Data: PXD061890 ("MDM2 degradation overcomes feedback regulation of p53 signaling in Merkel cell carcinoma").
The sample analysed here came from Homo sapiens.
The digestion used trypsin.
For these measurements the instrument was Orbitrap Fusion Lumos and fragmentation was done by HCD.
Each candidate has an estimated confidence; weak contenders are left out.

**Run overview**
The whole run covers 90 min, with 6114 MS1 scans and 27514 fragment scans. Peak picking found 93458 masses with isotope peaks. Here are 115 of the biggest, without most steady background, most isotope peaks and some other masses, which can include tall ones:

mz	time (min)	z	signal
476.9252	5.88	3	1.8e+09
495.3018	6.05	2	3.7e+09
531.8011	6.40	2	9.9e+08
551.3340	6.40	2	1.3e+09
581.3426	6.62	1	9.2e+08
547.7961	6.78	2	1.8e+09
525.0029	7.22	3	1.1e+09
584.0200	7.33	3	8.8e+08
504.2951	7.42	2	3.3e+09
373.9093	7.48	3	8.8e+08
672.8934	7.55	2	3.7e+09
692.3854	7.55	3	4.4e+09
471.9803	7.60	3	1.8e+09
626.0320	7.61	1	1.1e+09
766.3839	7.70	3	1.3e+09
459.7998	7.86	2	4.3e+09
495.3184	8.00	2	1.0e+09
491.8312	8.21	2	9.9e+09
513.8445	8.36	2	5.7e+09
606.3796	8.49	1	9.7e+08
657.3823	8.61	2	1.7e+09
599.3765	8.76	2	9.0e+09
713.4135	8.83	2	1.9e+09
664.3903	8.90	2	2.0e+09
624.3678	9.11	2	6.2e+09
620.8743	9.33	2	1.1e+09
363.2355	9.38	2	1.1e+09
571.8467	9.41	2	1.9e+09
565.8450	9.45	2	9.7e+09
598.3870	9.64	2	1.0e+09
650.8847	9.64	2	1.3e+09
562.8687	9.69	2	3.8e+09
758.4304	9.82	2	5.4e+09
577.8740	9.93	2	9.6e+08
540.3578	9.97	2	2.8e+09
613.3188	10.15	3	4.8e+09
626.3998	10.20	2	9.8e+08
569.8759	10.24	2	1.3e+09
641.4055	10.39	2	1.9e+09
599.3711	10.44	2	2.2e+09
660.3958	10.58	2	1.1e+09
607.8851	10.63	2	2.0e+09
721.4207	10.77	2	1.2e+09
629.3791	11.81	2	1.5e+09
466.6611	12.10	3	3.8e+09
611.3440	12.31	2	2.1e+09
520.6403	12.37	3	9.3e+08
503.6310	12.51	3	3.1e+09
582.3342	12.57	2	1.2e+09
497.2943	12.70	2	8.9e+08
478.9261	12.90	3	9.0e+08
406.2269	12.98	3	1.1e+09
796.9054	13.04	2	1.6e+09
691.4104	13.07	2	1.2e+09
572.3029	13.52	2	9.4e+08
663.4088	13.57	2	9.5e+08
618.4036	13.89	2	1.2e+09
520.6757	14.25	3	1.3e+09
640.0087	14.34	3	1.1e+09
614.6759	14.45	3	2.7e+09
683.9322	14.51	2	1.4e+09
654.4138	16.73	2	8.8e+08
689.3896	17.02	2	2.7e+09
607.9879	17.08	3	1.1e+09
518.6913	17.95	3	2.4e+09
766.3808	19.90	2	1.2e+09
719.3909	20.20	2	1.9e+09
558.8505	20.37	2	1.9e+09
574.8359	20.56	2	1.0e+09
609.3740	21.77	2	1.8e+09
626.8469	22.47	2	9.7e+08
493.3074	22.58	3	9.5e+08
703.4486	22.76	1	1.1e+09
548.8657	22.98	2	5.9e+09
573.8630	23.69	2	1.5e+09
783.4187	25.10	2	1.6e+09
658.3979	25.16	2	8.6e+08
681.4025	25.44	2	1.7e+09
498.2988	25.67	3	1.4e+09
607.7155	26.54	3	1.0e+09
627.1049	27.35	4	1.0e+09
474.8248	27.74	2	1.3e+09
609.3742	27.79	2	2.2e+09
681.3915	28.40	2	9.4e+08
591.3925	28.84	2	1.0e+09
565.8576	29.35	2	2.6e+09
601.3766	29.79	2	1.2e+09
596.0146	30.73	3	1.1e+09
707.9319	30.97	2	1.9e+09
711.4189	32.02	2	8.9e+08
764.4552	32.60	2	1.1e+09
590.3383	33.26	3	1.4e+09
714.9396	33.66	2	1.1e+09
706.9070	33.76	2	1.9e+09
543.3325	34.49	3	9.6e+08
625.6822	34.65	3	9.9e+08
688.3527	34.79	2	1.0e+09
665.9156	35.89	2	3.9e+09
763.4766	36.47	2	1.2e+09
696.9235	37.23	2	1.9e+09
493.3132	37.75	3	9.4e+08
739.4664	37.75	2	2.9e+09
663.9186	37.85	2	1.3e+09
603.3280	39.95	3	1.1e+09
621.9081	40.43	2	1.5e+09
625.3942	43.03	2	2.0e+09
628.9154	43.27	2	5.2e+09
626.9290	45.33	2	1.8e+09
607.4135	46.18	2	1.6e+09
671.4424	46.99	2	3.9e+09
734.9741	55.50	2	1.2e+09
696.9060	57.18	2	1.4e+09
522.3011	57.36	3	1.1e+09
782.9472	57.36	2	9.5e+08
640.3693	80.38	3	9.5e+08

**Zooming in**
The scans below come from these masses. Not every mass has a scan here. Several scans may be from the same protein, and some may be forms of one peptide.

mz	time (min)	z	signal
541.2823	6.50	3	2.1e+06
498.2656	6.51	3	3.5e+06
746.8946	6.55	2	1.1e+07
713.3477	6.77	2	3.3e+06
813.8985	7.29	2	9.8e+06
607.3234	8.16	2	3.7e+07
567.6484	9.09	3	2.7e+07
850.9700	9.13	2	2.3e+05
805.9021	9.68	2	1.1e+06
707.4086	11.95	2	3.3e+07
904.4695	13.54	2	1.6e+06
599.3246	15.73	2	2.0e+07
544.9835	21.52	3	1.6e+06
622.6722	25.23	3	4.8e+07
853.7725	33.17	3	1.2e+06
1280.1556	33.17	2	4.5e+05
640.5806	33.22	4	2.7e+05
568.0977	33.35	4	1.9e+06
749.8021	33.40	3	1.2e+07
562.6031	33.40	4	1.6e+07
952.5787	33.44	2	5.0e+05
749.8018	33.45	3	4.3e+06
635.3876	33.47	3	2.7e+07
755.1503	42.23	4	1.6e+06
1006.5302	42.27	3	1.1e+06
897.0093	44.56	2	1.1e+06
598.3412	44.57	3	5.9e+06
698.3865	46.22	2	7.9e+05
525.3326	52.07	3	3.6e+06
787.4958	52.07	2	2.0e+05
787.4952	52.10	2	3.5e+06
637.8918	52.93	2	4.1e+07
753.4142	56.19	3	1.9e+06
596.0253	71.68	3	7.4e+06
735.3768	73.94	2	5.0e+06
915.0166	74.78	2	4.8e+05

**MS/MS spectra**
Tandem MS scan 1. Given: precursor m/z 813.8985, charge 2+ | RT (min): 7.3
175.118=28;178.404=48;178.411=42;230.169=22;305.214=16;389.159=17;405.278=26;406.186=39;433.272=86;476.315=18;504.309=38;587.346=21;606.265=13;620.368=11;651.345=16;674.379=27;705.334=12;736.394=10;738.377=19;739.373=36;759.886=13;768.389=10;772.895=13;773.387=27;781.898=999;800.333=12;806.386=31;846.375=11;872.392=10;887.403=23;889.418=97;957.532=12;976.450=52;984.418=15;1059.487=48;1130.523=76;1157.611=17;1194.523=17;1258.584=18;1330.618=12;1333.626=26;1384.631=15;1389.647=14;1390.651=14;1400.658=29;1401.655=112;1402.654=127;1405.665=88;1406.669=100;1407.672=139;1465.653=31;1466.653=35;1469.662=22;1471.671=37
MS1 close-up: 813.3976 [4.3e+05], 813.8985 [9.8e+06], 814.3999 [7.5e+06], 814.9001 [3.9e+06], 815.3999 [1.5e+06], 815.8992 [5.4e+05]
Proposed sequence: (tmtpro)-QAM(ox)SPSVAEC(cam)AR
Confidence in the match: 0.99
Runners-up: -
From: E3 ubiquitin-protein ligase MYCBP2 (MYCBP2, O75592)
Peak identities: 175.118 (y1), 305.214 (intact tag), 389.159 (y3-17), 405.278 (a1), 406.186 (y3), 433.272 (b1), 476.315 (a2), 504.309 (b2), 587.346 (b3-64), 606.265 (y5), 651.345 (b3), 674.379 (b4-64), 705.334 (y6), 738.377 (b4), 781.898 (precursor-64^2), 872.392 (y8-17), 889.418 (y8), 957.532 (b7-64), 976.450 (y9), 1059.487 (y10-64), 1130.523 (y11-64), 1157.611 (b9-64), 1194.523 (y11)

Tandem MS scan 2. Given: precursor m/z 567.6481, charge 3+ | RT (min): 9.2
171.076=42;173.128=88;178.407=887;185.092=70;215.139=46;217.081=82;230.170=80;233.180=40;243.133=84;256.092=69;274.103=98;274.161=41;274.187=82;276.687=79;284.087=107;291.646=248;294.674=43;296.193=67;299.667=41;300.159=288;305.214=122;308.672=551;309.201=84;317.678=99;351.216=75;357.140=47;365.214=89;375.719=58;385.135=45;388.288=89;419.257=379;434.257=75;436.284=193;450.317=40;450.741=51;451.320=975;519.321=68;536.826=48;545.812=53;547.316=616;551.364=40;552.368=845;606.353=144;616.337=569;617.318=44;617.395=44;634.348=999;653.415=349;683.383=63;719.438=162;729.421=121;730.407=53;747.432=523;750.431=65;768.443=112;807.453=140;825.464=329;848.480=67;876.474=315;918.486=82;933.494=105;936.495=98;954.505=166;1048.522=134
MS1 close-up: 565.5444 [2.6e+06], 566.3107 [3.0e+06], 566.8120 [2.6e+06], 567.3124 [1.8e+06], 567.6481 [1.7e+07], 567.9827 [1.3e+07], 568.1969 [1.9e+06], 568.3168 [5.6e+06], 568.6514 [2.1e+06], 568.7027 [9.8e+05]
Proposed sequence: (tmtpro)-NQSLEGDTTK(tmtpro)
Confidence in the match: 0.99
Runners-up: -
From: DNA mismatch repair protein Mlh1 (MLH1, P40692)
Peak identities: 215.139 (int LE-28), 217.081 (int DT), 243.133 (int LE), 256.092 (int GDT-18), 274.103 (int GDT), 276.687 (y2^2), 305.214 (intact tag), 375.719 (y4-18^2), 419.257 (b1), 451.320 (y1), 519.321 (a2), 547.316 (b2), 552.368 (y2), 606.353 (a3), 616.337 (b3-18), 617.318 (b3-17), 634.348 (b3), 653.415 (y3), 719.438 (a4), 729.421 (b4-18), 730.407 (b4-17), 747.432 (b4), 750.431 (y4-18), 768.443 (y4), 807.453 (y5-18), 825.464 (y5), 848.480 (a5), 876.474 (b5), 933.494 (b6), 936.495 (y6-18), 954.505 (y6), 1048.522 (b7)

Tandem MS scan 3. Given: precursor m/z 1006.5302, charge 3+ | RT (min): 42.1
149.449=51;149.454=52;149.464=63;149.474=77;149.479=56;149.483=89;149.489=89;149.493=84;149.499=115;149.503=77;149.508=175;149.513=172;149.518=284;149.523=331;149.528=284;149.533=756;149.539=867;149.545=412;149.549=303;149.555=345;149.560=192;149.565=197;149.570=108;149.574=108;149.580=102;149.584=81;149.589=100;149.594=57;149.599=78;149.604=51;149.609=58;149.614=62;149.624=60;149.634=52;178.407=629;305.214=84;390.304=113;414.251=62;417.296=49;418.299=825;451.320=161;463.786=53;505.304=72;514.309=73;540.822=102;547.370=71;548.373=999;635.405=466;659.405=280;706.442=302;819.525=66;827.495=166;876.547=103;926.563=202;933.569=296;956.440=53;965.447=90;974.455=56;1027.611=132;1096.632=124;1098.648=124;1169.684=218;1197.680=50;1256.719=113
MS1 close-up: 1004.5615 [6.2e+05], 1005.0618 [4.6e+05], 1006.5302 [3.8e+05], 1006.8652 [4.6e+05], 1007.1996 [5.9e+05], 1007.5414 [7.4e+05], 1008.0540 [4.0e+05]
Proposed sequence: (tmtpro)-IPGSPAVTAASSNTDM(ox)TYGGLASPK(tmtpro)
Confidence in the match: 0.99
Runners-up: -
From: E3 ubiquitin-protein ligase MYCBP2 (MYCBP2, O75592)
Peak identities: 305.214 (intact tag), 390.304 (a1), 418.299 (b1), 451.320 (y1), 548.373 (y2), 635.405 (y3), 659.405 (b4), 706.442 (y4), 819.525 (y5), 827.495 (b6), 876.547 (y6), 926.563 (b7), 933.569 (y7), 1027.611 (b8), 1096.632 (y8), 1098.648 (b9), 1169.684 (b10), 1197.680 (y9), 1256.719 (b11)

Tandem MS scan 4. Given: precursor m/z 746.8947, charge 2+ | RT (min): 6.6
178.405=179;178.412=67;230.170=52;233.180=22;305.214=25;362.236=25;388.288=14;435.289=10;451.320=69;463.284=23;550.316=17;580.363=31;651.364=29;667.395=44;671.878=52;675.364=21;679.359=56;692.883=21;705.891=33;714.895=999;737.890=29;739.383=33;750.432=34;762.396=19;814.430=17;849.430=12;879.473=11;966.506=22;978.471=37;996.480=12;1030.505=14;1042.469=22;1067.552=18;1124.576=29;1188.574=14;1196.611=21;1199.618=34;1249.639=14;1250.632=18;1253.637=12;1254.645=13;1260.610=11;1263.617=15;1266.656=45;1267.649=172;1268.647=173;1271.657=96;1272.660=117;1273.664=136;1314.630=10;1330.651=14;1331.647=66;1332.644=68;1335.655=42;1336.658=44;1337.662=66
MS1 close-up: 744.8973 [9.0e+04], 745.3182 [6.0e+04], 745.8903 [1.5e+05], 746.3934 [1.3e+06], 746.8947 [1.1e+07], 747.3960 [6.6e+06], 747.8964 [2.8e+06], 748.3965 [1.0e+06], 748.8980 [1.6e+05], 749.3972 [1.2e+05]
Proposed sequence: (tmtpro)-GTSEM(ox)SEK(tmtpro)
Confidence in the match: 0.90
Runners-up: -
From: DNA mismatch repair protein Mlh1 (MLH1, P40692)
Peak identities: 305.214 (intact tag), 362.236 (b1), 435.289 (a2), 451.320 (y1), 463.284 (b2), 550.316 (b3), 580.363 (y2), 651.364 (a4), 667.395 (y3), 679.359 (b4), 714.895 (precursor-64^2), 737.890 (precursor-18^2), 750.432 (y4-64), 762.396 (b5-64), 814.430 (y4), 849.430 (b6-64), 879.473 (y5-64), 966.506 (y6-64), 978.471 (b7-64), 1030.505 (y6), 1042.469 (b7), 1067.552 (y7-64)

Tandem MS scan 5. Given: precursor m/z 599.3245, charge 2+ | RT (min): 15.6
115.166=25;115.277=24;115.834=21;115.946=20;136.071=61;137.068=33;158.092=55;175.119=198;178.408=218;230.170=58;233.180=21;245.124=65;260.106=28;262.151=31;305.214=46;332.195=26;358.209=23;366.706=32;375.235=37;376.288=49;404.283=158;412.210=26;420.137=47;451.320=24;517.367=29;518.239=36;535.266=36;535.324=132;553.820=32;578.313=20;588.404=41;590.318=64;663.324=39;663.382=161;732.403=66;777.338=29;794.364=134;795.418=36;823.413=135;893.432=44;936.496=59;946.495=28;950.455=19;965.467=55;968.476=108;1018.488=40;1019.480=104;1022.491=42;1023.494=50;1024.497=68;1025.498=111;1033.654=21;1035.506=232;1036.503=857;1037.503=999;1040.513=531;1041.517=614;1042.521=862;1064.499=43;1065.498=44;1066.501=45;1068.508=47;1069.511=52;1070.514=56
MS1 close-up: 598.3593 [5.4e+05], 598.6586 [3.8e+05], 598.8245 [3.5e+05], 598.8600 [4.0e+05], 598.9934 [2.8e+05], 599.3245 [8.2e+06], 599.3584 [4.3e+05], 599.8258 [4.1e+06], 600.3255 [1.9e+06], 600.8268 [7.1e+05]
Proposed sequence: (tmtpro)-VMQC(cam)LSR
Confidence in the match: 0.99
Runners-up: -
From: Telomeric repeat-binding factor 2 (TERF2, Q15554)
Peak identities: 158.092 (y1-17), 175.119 (y1), 245.124 (y2-17), 262.151 (y2), 305.214 (intact tag), 358.209 (y3-17), 375.235 (y3), 376.288 (a1), 404.283 (b1), 518.239 (y4-17), 535.266 (y4), 535.324 (b2), 590.318 (precursor-18^2), 663.324 (y5), 663.382 (b3), 777.338 (y6-17), 794.364 (y6), 795.418 (a4), 823.413 (b4), 936.496 (b5)

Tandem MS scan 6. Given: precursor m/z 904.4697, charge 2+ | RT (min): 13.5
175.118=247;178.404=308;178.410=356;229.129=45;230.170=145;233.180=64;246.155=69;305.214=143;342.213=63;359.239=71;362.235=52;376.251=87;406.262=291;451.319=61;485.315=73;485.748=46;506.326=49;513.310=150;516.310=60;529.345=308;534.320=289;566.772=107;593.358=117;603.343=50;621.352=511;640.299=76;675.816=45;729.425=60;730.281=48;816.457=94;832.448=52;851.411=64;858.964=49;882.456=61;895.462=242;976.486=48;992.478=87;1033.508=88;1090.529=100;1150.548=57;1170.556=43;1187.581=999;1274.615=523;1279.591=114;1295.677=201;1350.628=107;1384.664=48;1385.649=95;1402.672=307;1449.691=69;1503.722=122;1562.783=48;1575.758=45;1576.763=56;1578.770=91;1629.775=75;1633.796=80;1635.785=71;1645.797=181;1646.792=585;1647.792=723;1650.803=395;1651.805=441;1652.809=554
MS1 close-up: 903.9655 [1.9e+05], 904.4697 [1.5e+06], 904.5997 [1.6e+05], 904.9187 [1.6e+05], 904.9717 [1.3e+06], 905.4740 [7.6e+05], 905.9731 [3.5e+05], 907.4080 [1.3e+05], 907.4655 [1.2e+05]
Proposed sequence: (tmtpro)-TQSPGGC(cam)SAEAVLAR
Confidence in the match: 0.99
Runners-up: -
From: Protein HEXIM2 (HEXIM2, Q96MH2)
Peak identities: 175.118 (y1), 229.129 (y2-17), 246.155 (y2), 305.214 (intact tag), 342.213 (y3-17), 359.239 (y3), 406.262 (b1), 506.326 (a2), 516.310 (b2-18), 529.345 (y5), 534.320 (b2), 593.358 (a3), 603.343 (b3-18), 621.352 (b3), 729.425 (y7), 816.457 (y8), 832.448 (b6), 895.462 (precursor-18^2), 976.486 (y9), 992.478 (b7), 1033.508 (y10), 1090.529 (y11), 1150.548 (b9), 1170.556 (y12-17), 1187.581 (y12), 1274.615 (y13), 1279.591 (b10), 1350.628 (b11), 1384.664 (y14-18), 1385.649 (y14-17), 1402.672 (y14), 1449.691 (b12), 1562.783 (b13)

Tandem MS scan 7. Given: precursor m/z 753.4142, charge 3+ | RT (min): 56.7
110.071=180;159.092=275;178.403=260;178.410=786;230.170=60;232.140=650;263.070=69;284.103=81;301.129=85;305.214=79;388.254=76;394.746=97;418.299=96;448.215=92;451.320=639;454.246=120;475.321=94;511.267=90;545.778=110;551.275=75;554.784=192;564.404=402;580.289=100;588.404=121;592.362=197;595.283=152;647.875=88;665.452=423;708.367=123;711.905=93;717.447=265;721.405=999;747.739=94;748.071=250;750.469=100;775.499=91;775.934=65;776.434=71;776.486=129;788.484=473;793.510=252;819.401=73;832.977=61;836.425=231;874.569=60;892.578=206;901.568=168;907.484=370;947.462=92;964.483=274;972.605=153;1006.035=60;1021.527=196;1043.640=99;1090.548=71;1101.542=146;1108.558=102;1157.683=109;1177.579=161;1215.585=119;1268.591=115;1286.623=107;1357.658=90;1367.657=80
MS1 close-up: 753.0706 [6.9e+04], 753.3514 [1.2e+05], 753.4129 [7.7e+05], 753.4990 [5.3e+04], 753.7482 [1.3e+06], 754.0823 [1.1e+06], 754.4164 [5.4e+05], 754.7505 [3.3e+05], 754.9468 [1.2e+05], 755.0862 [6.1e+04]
Proposed sequence: (tmtpro)-LGLEALAANHQQLFTDGR
Confidence in the match: 0.99
Runners-up: -
From: Tyrosine--tRNA ligase, mitochondrial (YARS2, Q9Y2Z4)
Peak identities: 110.071 (immonium H), 232.140 (y2), 305.214 (intact tag), 418.299 (b1), 448.215 (y4), 475.321 (b2), 551.275 (y9^2), 588.404 (b3), 595.283 (y5), 647.875 (b10^2), 708.367 (y6), 711.905 (b11^2), 717.447 (b4), 747.739 (precursor-17^3), 775.934 (b12^2), 776.434 (b12^2+i), 788.484 (b5), 819.401 (y7-17), 836.425 (y7), 901.568 (b6), 947.462 (y8-17), 964.483 (y8), 972.605 (b7), 1043.640 (b8), 1101.542 (y9), 1157.683 (b9), 1215.585 (y10), 1286.623 (y11), 1357.658 (y12)

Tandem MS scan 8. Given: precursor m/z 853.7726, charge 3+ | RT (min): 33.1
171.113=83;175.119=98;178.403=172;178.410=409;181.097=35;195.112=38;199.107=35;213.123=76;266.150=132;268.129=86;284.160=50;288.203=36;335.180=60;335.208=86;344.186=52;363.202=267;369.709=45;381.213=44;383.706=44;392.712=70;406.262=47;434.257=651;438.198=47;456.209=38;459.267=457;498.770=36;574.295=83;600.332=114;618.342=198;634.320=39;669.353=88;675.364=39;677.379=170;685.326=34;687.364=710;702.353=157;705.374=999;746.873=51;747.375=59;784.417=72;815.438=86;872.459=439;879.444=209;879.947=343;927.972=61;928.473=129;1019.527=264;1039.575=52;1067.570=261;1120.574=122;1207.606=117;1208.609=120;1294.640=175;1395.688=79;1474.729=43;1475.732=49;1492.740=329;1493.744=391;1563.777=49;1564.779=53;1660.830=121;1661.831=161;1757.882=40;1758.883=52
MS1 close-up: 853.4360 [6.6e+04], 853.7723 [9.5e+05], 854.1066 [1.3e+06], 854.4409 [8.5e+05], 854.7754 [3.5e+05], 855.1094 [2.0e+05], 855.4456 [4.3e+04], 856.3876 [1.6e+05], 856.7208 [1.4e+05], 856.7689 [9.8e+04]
Proposed sequence: (tmtpro)-EPSSPPPAPTSSTFGLQDGNLR
Confidence in the match: 0.99
Runners-up: -
From: MICOS complex subunit MIC25 (CHCHD6, Q9BRQ6)
Peak identities: 171.113 (int GL), 175.119 (y1), 181.097 (int PT-18), 195.112 (int PP), 199.107 (int PT), 266.150 (int PPA), 288.203 (y2), 363.202 (int PPPA), 406.262 (a1), 434.257 (b1), 459.267 (y4), 574.295 (y5), 600.332 (b3-18), 618.342 (b3), 677.379 (a4), 685.326 (y6-17), 687.364 (b4-18), 702.353 (y6), 705.374 (b4), 746.873 (y14^2), 747.375 (y14^2+i), 784.417 (b5-18), 815.438 (y7), 872.459 (y8), 879.444 (y17^2), 879.947 (y17^2+i), 927.972 (y18^2), 928.473 (y18^2+i), 1019.527 (y9), 1039.575 (a8), 1067.570 (b8), 1120.574 (y10), 1207.606 (y11), 1208.609 (y11+i), 1294.640 (y12), 1395.688 (y13), 1474.729 (y14-18), 1475.732 (y14-18+i), 1492.740 (y14), 1493.744 (y14+i), 1563.777 (y15), 1564.779 (y15+i), 1660.830 (y16), 1661.831 (y16+i), 1757.882 (y17), 1758.883 (y17+i)

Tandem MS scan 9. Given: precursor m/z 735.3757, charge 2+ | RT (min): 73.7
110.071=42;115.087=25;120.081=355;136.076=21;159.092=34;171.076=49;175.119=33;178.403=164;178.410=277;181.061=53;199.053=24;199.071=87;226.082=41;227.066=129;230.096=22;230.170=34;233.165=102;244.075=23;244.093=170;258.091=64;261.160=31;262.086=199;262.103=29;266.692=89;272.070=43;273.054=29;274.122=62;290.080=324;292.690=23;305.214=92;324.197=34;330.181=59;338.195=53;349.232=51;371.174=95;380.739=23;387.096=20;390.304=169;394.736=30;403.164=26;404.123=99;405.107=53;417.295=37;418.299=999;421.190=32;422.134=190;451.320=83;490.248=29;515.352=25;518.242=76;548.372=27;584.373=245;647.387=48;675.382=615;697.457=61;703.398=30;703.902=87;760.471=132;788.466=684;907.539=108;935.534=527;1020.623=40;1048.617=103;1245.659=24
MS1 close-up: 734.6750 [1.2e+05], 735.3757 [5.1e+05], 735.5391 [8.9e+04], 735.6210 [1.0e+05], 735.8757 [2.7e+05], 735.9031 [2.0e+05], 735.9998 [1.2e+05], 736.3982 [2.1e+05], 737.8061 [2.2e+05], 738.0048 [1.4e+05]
Proposed sequence: (tmtpro)-LPC(cam)IFIC(cam)EN
Confidence in the match: 0.99
Runners-up: -
From: Pyruvate dehydrogenase E1 component subunit alpha, somatic form, mitochondrial (PDHA1, P08559)
Peak identities: 120.081 (immonium F), 230.096 (int PC(cam)-28), 233.165 (int IF-28), 244.093 (y2-18), 258.091 (int PC(cam)), 261.160 (int IF), 262.086 (int C(cam)E-28), 262.103 (y2), 272.070 (int C(cam)E-18), 274.122 (int C(cam)I), 290.080 (int C(cam)E), 305.214 (intact tag), 371.174 (int PC(cam)I), 390.304 (a1), 403.164 (int IC(cam)E), 404.123 (y3-18), 405.107 (y3-17), 418.299 (b1), 421.190 (int C(cam)IF), 422.134 (y3), 515.352 (b2), 518.242 (int PC(cam)IF), 647.387 (a3), 675.382 (b3), 760.471 (a4), 788.466 (b4), 907.539 (a5), 935.534 (b5), 1020.623 (a6), 1048.617 (b6)

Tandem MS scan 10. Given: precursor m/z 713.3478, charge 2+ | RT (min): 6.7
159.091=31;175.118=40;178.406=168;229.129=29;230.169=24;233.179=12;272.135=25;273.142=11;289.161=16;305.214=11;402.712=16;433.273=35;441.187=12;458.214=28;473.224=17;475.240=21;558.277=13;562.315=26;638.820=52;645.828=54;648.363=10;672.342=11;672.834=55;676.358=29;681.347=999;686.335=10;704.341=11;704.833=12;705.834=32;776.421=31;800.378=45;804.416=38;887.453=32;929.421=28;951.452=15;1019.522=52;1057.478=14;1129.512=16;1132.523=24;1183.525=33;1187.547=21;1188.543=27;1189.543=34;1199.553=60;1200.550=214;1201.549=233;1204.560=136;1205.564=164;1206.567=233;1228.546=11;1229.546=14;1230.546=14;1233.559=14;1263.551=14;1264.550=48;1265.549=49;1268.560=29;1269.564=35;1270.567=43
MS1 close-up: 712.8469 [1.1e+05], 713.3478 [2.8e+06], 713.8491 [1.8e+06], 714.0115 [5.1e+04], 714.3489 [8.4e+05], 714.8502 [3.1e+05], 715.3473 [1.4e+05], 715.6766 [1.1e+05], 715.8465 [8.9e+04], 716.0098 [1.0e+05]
Proposed sequence: (tmtpro)-QENQM(ox)WNR
Confidence in the match: 0.90
Runners-up: -
From: Protein HEXIM2 (HEXIM2, Q96MH2)
Peak identities: 159.091 (immonium W), 175.118 (y1), 272.135 (y2-17), 289.161 (y2), 305.214 (intact tag), 433.273 (b1), 458.214 (y3-17), 475.240 (y3), 558.277 (y4-64), 562.315 (b2), 648.363 (a3), 676.358 (b3), 681.347 (precursor-64^2), 686.335 (y5-64), 704.341 (precursor-18^2), 704.833 (precursor-17^2), 776.421 (a4), 800.378 (y6-64), 804.416 (b4), 887.453 (b5-64), 929.421 (y7-64), 951.452 (b5), 1233.559 (b7-18)

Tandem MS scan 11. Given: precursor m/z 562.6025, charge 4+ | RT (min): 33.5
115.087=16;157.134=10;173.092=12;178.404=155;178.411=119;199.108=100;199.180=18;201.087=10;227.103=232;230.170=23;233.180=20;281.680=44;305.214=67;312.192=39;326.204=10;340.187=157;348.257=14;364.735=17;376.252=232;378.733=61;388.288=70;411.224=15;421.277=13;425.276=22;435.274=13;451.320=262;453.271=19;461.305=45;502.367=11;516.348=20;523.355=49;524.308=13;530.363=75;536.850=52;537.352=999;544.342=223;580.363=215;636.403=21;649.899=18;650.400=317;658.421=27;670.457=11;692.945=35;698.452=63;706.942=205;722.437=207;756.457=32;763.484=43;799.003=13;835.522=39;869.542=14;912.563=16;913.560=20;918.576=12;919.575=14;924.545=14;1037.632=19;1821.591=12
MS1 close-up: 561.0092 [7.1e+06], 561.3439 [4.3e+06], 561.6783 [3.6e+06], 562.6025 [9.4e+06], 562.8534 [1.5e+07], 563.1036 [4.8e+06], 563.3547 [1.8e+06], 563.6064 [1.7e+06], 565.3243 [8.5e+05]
Proposed sequence: (tmtpro)-APAPK(tmtpro)PELIAAEK(tmtpro)
Confidence in the match: 0.99
Runners-up: -
From: CD2-associated protein (CD2AP, Q9Y5K6)
Peak identities: 173.092 (int AE-28), 199.108 (int PE-28), 201.087 (int AE), 227.103 (int PE), 281.680 (y2-18^2), 305.214 (intact tag), 326.204 (y3^2), 340.187 (int PEL), 348.257 (a1), 376.252 (b1), 451.320 (y1), 453.271 (int PELI), 502.367 (int PK(tmtpro)-28), 516.348 (a3), 524.308 (int PELIA), 530.363 (int PK(tmtpro)), 537.352 (b5^2), 544.342 (b3), 580.363 (y2), 650.400 (b7^2), 698.452 (int PAPK(tmtpro)), 706.942 (b8^2), 722.437 (y4), 756.457 (int PK(tmtpro)PE), 763.484 (b9^2), 799.003 (b10^2), 835.522 (y5), 869.542 (int PK(tmtpro)PEL), 924.545 (int PAPK(tmtpro)PE)

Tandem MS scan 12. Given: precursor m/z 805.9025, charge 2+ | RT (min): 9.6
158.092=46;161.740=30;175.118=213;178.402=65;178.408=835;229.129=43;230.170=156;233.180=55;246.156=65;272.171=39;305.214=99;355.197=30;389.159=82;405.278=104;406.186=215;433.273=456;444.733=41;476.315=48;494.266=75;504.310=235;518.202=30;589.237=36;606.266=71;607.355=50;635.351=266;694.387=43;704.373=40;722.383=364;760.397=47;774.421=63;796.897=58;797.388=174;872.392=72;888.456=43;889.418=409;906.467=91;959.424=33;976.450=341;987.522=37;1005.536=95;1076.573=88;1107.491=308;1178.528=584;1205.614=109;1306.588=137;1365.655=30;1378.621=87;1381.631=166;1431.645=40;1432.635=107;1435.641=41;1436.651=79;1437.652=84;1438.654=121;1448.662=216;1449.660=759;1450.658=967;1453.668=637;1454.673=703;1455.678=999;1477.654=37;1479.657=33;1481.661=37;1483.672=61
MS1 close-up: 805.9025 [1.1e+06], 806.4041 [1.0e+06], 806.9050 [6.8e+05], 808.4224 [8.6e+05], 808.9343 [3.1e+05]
Against scan 1, this peptide measures about 15.99 Da lighter. The peaks in common include scan 1's b1, b2, y1, y3, y5, y8 and y9. Shifted by that mass: scan 1's b3 to 635.351, b4 to 722.383, y11 to 1178.528.
Proposed sequence: (tmtpro)-QAMSPSVAEC(cam)AR
Confidence in the match: 0.99
Runners-up: -
From: E3 ubiquitin-protein ligase MYCBP2 (MYCBP2, O75592)
Peak identities: 158.092 (y1-17), 175.118 (y1), 229.129 (y2-17), 246.156 (y2), 305.214 (intact tag), 355.197 (int PSVA), 389.159 (y3-17), 405.278 (a1), 406.186 (y3), 433.273 (b1), 476.315 (a2), 504.310 (b2), 518.202 (y4-17), 589.237 (y5-17), 606.266 (y5), 607.355 (a3), 635.351 (b3), 694.387 (a4), 704.373 (b4-18), 722.383 (b4), 796.897 (precursor-18^2), 797.388 (precursor-17^2), 872.392 (y8-17), 888.456 (b6-18), 889.418 (y8), 906.467 (b6), 959.424 (y9-17), 976.450 (y9), 987.522 (b7-18), 1005.536 (b7), 1076.573 (b8), 1107.491 (y10), 1178.528 (y11), 1205.614 (b9), 1365.655 (b10)

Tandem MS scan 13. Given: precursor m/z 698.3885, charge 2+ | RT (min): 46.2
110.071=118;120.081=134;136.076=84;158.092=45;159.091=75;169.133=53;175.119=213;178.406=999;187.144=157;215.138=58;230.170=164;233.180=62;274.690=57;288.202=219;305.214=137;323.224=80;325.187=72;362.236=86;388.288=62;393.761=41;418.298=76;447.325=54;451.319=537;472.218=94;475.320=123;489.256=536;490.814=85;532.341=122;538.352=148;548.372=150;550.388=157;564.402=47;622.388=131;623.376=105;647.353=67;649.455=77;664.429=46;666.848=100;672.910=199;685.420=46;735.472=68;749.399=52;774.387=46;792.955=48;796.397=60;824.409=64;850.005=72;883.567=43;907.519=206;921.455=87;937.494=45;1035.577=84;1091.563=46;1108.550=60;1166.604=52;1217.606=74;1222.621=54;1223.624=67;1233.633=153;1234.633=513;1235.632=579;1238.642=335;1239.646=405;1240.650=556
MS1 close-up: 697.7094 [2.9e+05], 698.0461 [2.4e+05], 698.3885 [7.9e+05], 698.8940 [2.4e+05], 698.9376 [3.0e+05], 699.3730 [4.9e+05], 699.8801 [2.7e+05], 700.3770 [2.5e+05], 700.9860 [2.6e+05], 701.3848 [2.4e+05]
Proposed sequence: (tmtpro)-GIFLGDQWR
Confidence in the match: 0.99
Runners-up: -
From: Pumilio homolog 1 (PUM1, Q14671)
Peak identities: 120.081 (immonium F), 158.092 (y1-17), 159.091 (immonium W), 175.119 (y1), 305.214 (intact tag), 362.236 (b1), 447.325 (a2), 475.320 (b2), 489.256 (y3), 622.388 (b3), 735.472 (b4), 774.387 (y6), 907.519 (b6), 921.455 (y7), 1035.577 (b7)

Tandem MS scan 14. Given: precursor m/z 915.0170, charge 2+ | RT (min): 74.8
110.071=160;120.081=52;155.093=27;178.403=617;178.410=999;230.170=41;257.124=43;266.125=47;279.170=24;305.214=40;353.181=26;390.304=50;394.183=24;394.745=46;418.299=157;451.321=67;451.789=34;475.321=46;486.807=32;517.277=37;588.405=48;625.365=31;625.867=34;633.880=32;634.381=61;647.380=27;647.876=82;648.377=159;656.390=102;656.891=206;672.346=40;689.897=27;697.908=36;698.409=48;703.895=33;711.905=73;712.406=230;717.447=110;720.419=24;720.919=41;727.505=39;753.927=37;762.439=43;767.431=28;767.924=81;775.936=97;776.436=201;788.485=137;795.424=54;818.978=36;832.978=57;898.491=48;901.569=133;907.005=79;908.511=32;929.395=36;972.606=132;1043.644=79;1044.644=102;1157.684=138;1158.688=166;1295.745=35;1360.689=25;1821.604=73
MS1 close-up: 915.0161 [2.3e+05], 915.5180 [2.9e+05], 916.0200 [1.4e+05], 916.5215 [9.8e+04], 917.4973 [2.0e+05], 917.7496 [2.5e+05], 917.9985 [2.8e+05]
Compared with scan 7, the neutral mass is about 429.20 Da lighter. Recurring here: that scan's b5, b6, b7, b8, b9, b10^2, b11^2 and b12^2. Shifted by that mass: that scan's y6 to 279.170 (y2 here), y9 to 672.346 (y5 here).
Proposed sequence: (tmtpro)-LGLEALAANHQQLF
Confidence in the match: 0.99
Runners-up: -
From: Tyrosine--tRNA ligase, mitochondrial (YARS2, Q9Y2Z4)
Peak identities: 110.071 (immonium H), 120.081 (immonium F), 257.124 (int AAN), 279.170 (y2), 305.214 (intact tag), 390.304 (a1), 394.183 (int HQQ), 418.299 (b1), 475.321 (b2), 517.277 (y4-18), 588.405 (b3), 647.876 (b10^2), 672.346 (y5), 711.905 (b11^2), 717.447 (b4), 775.936 (b12^2), 788.485 (b5), 901.569 (b6), 972.606 (b7), 1043.644 (b8), 1044.644 (b8+i), 1157.684 (b9), 1158.688 (b9+i)

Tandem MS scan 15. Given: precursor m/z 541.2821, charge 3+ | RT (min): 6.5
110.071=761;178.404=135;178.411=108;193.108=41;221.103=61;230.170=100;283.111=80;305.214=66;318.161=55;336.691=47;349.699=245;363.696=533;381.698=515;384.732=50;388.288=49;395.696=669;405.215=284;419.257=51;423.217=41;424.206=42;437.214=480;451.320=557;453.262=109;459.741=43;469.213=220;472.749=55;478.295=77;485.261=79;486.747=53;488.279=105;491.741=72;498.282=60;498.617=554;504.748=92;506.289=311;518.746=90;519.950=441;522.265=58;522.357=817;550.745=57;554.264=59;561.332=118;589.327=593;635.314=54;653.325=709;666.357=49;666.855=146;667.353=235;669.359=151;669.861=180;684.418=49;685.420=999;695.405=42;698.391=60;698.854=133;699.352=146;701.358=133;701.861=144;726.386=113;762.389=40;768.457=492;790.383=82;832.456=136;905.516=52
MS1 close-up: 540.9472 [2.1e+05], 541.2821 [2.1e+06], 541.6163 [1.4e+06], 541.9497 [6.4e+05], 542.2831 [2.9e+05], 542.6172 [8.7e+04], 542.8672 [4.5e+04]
Proposed sequence: (tmtpro)-GGSM(ox)HM(ox)YAK(tmtpro)
Confidence in the match: 0.99
Runners-up: -
From: Pyruvate dehydrogenase E1 component subunit alpha, somatic form, mitochondrial (PDHA1, P08559)
Peak identities: 110.071 (immonium H), 305.214 (intact tag), 395.696 (b5^2), 419.257 (b2), 451.320 (y1), 453.262 (y5-64^2), 469.213 (b6^2), 478.295 (a3), 485.261 (y5^2), 488.279 (b3-18), 506.289 (b3), 519.950 (precursor-64^3), 522.357 (y2), 550.745 (b7^2), 589.327 (b4-64), 635.314 (b4-18), 653.325 (b4), 685.420 (y3), 726.386 (b5-64), 762.389 (a5), 768.457 (y4-64), 790.383 (b5), 832.456 (y4), 905.516 (y5-64)

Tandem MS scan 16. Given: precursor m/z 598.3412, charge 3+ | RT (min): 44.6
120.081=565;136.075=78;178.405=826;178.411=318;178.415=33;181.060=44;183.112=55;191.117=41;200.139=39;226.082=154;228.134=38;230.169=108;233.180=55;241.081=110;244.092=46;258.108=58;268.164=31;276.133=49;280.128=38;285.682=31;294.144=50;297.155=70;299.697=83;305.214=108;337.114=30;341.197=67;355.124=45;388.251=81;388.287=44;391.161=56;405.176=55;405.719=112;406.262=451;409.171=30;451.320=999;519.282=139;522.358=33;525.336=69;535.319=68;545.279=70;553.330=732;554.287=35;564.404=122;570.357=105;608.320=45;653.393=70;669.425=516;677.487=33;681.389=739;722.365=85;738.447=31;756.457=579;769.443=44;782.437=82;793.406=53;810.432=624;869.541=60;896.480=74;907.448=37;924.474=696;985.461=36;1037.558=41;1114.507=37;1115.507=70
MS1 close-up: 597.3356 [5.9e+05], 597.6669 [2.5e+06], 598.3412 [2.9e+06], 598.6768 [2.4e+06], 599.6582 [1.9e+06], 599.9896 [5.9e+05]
Proposed sequence: (tmtpro)-TFQENLSAFK(tmtpro)
Confidence in the match: 0.99
Runners-up: -
From: E3 ubiquitin-protein ligase SHPRH (SHPRH, Q149N8)
Peak identities: 120.081 (immonium F), 200.139 (int NL-28), 226.082 (int EN-18), 228.134 (int NL), 244.092 (int EN), 258.108 (int QE), 276.133 (int FQ), 299.697 (y2^2), 305.214 (intact tag), 405.176 (int FQE), 406.262 (b1), 451.320 (y1), 525.336 (a2), 535.319 (b2-18), 553.330 (b2), 653.393 (a3), 669.425 (y3), 681.389 (b3), 738.447 (y4-18), 756.457 (y4), 782.437 (a4), 793.406 (b4-17), 810.432 (b4), 869.541 (y5), 896.480 (a5), 907.448 (b5-17), 924.474 (b5), 1037.558 (b6)

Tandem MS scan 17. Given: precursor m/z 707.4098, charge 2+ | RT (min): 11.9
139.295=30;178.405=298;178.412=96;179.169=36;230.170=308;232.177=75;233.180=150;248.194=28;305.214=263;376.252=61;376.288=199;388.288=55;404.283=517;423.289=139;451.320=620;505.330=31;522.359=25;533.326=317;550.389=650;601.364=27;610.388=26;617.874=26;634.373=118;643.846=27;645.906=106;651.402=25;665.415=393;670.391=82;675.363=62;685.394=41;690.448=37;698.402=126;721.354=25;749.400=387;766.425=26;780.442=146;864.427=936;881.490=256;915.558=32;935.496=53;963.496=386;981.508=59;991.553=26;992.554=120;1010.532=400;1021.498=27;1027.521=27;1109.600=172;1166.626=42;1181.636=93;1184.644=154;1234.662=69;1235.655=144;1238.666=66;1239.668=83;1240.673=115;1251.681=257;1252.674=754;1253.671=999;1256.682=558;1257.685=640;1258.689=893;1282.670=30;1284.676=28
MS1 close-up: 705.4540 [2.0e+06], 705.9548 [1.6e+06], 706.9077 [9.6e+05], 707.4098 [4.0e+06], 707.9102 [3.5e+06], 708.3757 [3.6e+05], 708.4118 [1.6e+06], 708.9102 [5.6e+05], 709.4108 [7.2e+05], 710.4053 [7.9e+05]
Proposed sequence: (tmtpro)-VETDDVK(tmtpro)
Confidence in the match: 0.99
Runners-up: -
From: CD2-associated protein (CD2AP, Q9Y5K6)
Peak identities: 305.214 (intact tag), 376.288 (a1), 404.283 (b1), 451.320 (y1), 505.330 (a2), 533.326 (b2), 550.389 (y2), 634.373 (b3), 665.415 (y3), 698.402 (precursor-18^2), 749.400 (b4), 780.442 (y4), 864.427 (b5), 881.490 (y5), 935.496 (a6), 963.496 (b6), 1010.532 (y6)

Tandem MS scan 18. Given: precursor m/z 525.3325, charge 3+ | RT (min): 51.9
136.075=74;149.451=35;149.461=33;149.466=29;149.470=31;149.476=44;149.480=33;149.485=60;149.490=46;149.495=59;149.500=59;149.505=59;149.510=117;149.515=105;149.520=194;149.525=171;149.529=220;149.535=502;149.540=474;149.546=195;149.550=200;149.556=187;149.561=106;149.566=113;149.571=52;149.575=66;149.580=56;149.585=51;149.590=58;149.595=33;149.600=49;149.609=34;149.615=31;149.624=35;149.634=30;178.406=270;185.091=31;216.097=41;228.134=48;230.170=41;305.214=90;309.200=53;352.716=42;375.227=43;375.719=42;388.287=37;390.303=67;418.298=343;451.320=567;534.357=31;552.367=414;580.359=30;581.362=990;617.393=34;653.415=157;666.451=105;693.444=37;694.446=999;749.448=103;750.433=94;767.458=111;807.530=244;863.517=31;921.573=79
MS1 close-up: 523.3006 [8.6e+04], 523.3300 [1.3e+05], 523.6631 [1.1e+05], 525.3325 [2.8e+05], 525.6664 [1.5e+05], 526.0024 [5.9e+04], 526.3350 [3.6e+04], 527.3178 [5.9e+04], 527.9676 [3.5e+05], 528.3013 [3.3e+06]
Proposed sequence: (tmtpro)-LYLLNTTK(tmtpro)
Confidence in the match: 0.99
Runners-up: -
From: DNA mismatch repair protein Mlh1 (MLH1, P40692)
Peak identities: 136.075 (immonium Y), 216.097 (int NT), 228.134 (int LN), 305.214 (intact tag), 375.227 (y4-18^2), 375.719 (y4-17^2), 390.303 (a1), 418.298 (b1), 451.320 (y1), 534.357 (y2-18), 552.367 (y2), 581.362 (b2), 653.415 (y3), 666.451 (a3), 694.446 (b3), 749.448 (y4-18), 750.433 (y4-17), 767.458 (y4), 807.530 (b4), 863.517 (y5-17), 921.573 (b5)

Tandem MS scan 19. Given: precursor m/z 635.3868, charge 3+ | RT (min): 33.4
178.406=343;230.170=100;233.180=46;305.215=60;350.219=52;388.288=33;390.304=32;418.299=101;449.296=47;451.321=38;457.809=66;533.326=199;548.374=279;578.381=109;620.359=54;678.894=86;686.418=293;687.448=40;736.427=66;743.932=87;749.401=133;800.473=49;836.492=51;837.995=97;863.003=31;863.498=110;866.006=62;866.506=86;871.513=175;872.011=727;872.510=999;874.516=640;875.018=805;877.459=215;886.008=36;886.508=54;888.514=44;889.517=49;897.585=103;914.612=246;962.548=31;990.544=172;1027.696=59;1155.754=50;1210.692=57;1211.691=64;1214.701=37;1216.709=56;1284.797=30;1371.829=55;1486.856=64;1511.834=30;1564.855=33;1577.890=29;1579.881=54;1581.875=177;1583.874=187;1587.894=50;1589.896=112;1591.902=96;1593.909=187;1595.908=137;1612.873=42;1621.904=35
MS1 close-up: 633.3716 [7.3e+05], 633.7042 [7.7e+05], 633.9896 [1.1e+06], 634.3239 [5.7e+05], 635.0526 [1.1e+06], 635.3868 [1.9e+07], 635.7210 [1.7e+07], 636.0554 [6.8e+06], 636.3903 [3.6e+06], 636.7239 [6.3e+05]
Proposed sequence: (tmtpro)-LDSEQLPLRPK(tmtpro)
Confidence in the match: 0.99
Runners-up: -
From: CD2-associated protein (CD2AP, Q9Y5K6)
Peak identities: 305.215 (intact tag), 390.304 (a1), 418.299 (b1), 449.296 (y5-17^2), 451.321 (y1), 457.809 (y5^2), 533.326 (b2), 548.374 (y2), 578.381 (y7^2), 620.359 (b3), 678.894 (b9^2), 686.418 (y9^2), 687.448 (y3-17), 743.932 (y10^2), 749.401 (b4), 877.459 (b5), 897.585 (y5-17), 914.612 (y5), 962.548 (a6), 990.544 (b6), 1027.696 (y6), 1155.754 (y7), 1284.797 (y8), 1371.829 (y9), 1486.856 (y10)

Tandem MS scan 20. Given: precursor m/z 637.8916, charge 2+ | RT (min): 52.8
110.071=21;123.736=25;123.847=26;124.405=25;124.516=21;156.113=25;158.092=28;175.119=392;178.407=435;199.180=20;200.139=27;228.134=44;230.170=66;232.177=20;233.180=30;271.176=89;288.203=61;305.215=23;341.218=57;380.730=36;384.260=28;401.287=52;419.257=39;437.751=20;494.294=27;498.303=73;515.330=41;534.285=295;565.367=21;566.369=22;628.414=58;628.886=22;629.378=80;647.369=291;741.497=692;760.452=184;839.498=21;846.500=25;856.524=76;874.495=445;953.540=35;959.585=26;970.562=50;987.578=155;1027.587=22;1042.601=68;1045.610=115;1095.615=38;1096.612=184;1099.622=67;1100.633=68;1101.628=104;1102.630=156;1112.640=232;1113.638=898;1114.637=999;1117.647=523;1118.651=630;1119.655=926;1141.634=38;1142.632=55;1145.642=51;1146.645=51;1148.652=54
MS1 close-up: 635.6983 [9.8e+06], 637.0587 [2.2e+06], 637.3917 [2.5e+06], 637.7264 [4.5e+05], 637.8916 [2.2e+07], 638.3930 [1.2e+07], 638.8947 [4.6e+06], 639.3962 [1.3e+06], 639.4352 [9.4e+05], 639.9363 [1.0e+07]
Proposed sequence: (tmtpro)-NDLLNIIR
Confidence in the match: 0.99
Runners-up: -
From: Telomeric repeat-binding factor 2 (TERF2, Q15554)
Peak identities: 158.092 (y1-17), 175.119 (y1), 271.176 (y2-17), 288.203 (y2), 305.215 (intact tag), 341.218 (int LLN), 384.260 (y3-17), 401.287 (y3), 419.257 (b1), 498.303 (y4-17), 515.330 (y4), 534.285 (b2), 628.414 (y5), 628.886 (precursor-18^2), 629.378 (precursor-17^2), 647.369 (b3), 741.497 (y6), 760.452 (b4), 839.498 (y7-17), 846.500 (a5), 856.524 (y7), 874.495 (b5), 959.585 (a6), 987.578 (b6)

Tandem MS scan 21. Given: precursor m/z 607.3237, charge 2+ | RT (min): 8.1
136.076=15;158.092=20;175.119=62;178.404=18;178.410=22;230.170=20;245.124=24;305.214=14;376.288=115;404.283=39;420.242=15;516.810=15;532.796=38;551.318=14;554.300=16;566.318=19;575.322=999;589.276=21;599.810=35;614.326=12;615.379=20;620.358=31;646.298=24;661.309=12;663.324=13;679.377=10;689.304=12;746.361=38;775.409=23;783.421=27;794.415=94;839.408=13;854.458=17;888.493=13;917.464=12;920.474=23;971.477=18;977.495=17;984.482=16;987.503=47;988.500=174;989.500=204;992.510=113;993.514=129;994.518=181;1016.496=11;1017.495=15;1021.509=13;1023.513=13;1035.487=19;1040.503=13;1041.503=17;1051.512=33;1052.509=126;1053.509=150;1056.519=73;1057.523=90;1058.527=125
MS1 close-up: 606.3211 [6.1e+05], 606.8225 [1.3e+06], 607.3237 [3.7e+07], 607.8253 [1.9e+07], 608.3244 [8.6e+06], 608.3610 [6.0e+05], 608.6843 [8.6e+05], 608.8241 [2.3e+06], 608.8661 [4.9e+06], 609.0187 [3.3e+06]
Against scan 5, the neutral mass is about 16.00 Da heavier. Recurring here: scan 5's b1, y1 and y5. Shifted by that mass: scan 5's b2 to 551.318, b3 to 679.377, b4 to 839.408.
Proposed sequence: (tmtpro)-VM(ox)QC(cam)LSR
Confidence in the match: 0.90
Runners-up: -
From: Telomeric repeat-binding factor 2 (TERF2, Q15554)
Peak identities: 158.092 (y1-17), 175.119 (y1), 245.124 (y2-17), 305.214 (intact tag), 376.288 (a1), 404.283 (b1), 551.318 (b2), 575.322 (precursor-64^2), 615.379 (b3-64), 646.298 (y5-17), 663.324 (y5), 679.377 (b3), 746.361 (y6-64), 775.409 (b4-64), 839.408 (b4), 888.493 (b5-64), 1021.509 (b6-18)

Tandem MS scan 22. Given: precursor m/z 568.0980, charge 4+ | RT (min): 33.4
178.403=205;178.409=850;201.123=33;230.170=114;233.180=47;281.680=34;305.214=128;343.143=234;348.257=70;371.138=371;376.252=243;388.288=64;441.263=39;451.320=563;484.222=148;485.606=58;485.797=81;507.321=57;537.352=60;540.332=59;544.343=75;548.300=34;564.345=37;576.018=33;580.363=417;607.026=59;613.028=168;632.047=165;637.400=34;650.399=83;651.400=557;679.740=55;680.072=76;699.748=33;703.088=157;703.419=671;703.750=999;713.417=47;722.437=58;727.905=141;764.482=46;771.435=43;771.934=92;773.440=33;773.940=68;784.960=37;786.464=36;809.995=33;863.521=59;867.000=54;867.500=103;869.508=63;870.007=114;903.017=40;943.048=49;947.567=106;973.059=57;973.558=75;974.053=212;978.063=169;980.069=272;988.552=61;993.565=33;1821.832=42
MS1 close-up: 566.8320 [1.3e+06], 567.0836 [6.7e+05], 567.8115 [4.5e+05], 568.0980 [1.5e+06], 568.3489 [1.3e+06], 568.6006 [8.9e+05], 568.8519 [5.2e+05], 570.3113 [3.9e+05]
Proposed sequence: unknown

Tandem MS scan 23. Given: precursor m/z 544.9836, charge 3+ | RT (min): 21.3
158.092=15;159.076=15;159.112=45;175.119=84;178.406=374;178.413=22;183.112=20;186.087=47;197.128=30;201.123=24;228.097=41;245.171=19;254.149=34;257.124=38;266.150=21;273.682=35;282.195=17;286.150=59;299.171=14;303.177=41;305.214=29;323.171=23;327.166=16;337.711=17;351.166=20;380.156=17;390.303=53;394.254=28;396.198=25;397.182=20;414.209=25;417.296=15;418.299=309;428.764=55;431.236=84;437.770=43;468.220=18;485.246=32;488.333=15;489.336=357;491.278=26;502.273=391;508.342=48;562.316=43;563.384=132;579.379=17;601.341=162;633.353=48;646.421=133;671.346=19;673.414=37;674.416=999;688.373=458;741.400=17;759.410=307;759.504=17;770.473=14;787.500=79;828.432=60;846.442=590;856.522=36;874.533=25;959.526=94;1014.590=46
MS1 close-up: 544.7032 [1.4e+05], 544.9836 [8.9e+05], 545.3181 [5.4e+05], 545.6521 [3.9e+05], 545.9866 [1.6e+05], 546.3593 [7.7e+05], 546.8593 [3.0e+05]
Proposed sequence: (tmtpro)-IAGQISASVAQQR
Confidence in the match: 0.99
Runners-up: -
From: E3 ubiquitin-protein ligase MYCBP2 (MYCBP2, O75592)
Peak identities: 158.092 (y1-17), 159.076 (int SA), 175.119 (y1), 183.112 (int IS-18), 186.087 (int GQ), 201.123 (int IS), 257.124 (int QQ), 286.150 (y2-17), 299.171 (int GQI), 303.177 (y2), 305.214 (intact tag), 390.303 (a1), 414.209 (y3-17), 418.299 (b1), 431.236 (y3), 485.246 (y4-17), 489.336 (b2), 502.273 (y4), 601.341 (y5), 646.421 (a4), 671.346 (y6-17), 674.416 (b4), 688.373 (y6), 741.400 (y7-18), 759.410 (y7), 759.504 (a5), 770.473 (b5-17), 787.500 (b5), 828.432 (y8-18), 846.442 (y8), 856.522 (b6-18), 874.533 (b6), 959.526 (y9), 1014.590 (b8-18)

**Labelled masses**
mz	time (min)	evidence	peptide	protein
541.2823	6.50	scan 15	(tmtpro)-GGSM(ox)HM(ox)YAK(tmtpro)	PDHA1
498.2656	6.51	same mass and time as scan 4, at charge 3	(tmtpro)-GTSEM(ox)SEK(tmtpro)	MLH1
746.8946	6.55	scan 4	(tmtpro)-GTSEM(ox)SEK(tmtpro)	MLH1
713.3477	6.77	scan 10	(tmtpro)-QENQM(ox)WNR	HEXIM2
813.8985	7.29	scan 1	(tmtpro)-QAM(ox)SPSVAEC(cam)AR	MYCBP2
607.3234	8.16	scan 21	(tmtpro)-VM(ox)QC(cam)LSR	TERF2
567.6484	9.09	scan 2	(tmtpro)-NQSLEGDTTK(tmtpro)	MLH1
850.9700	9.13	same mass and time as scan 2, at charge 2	(tmtpro)-NQSLEGDTTK(tmtpro)	MLH1
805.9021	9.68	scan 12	(tmtpro)-QAMSPSVAEC(cam)AR	MYCBP2
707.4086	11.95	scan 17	(tmtpro)-VETDDVK(tmtpro)	CD2AP
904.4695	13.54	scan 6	(tmtpro)-TQSPGGC(cam)SAEAVLAR	HEXIM2
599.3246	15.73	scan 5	(tmtpro)-VMQC(cam)LSR	TERF2
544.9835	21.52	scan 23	(tmtpro)-IAGQISASVAQQR	MYCBP2
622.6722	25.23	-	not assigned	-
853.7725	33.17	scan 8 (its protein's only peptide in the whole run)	(tmtpro)-EPSSPPPAPTSSTFGLQDGNLR	CHCHD6 (rests on one peptide)
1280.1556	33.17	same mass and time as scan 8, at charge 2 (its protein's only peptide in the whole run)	(tmtpro)-EPSSPPPAPTSSTFGLQDGNLR	CHCHD6 (rests on one peptide)
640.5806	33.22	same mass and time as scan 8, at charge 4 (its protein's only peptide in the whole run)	(tmtpro)-EPSSPPPAPTSSTFGLQDGNLR	CHCHD6 (rests on one peptide)
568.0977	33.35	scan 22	not assigned	-
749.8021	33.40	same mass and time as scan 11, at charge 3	(tmtpro)-APAPK(tmtpro)PELIAAEK(tmtpro)	CD2AP
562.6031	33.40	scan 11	(tmtpro)-APAPK(tmtpro)PELIAAEK(tmtpro)	CD2AP
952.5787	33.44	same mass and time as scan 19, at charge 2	(tmtpro)-LDSEQLPLRPK(tmtpro)	CD2AP
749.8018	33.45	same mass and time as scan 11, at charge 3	(tmtpro)-APAPK(tmtpro)PELIAAEK(tmtpro)	CD2AP
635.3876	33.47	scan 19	(tmtpro)-LDSEQLPLRPK(tmtpro)	CD2AP
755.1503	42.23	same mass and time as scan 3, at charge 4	(tmtpro)-IPGSPAVTAASSNTDM(ox)TYGGLASPK(tmtpro)	MYCBP2
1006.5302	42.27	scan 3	(tmtpro)-IPGSPAVTAASSNTDM(ox)TYGGLASPK(tmtpro)	MYCBP2
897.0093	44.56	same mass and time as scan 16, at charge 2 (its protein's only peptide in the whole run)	(tmtpro)-TFQENLSAFK(tmtpro)	SHPRH (rests on one peptide)
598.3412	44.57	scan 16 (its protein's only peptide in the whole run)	(tmtpro)-TFQENLSAFK(tmtpro)	SHPRH (rests on one peptide)
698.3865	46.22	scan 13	(tmtpro)-GIFLGDQWR	PUM1
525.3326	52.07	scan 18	(tmtpro)-LYLLNTTK(tmtpro)	MLH1
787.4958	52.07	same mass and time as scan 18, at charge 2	(tmtpro)-LYLLNTTK(tmtpro)	MLH1
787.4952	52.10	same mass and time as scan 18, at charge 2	(tmtpro)-LYLLNTTK(tmtpro)	MLH1
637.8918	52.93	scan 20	(tmtpro)-NDLLNIIR	TERF2
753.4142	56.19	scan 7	(tmtpro)-LGLEALAANHQQLFTDGR	YARS2
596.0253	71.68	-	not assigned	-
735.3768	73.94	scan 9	(tmtpro)-LPC(cam)IFIC(cam)EN	PDHA1
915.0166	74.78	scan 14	(tmtpro)-LGLEALAANHQQLF	YARS2

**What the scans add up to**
- Scans 1, 3, 12 and 23: 3 peptides of E3 ubiquitin-protein ligase MYCBP2 (MYCBP2, O75592). These scans cover residues 2331-2355, 3021-3032 and 3880-3892 of its 4678 residues.
- Scans 2, 4 and 18: 3 peptides of DNA mismatch repair protein Mlh1 (MLH1, P40692). These scans cover residues 444-461 and 547-554 of its 756 residues.
- Scans 5, 20 and 21: 2 peptides of Telomeric repeat-binding factor 2 (TERF2, Q15554). These scans cover residues 145-151 and 235-242 of its 542 residues.
- Scans 6 and 10: 2 peptides of Protein HEXIM2 (HEXIM2, Q96MH2). These scans cover residues 74-88 and 268-275 of its 286 residues.
- Scans 7 and 14: 2 peptides of Tyrosine--tRNA ligase, mitochondrial (YARS2, Q9Y2Z4). These scans cover residues 146-163 of its 477 residues.
- Scans 9 and 15: 2 peptides of Pyruvate dehydrogenase E1 component subunit alpha, somatic form, mitochondrial (PDHA1, P08559). These scans cover residues 150-158 and 216-224 of its 390 residues.
- Scans 11, 17 and 19: 3 peptides of CD2-associated protein (CD2AP, Q9Y5K6). These scans cover residues 347-359, 447-457 and 573-579 of its 639 residues.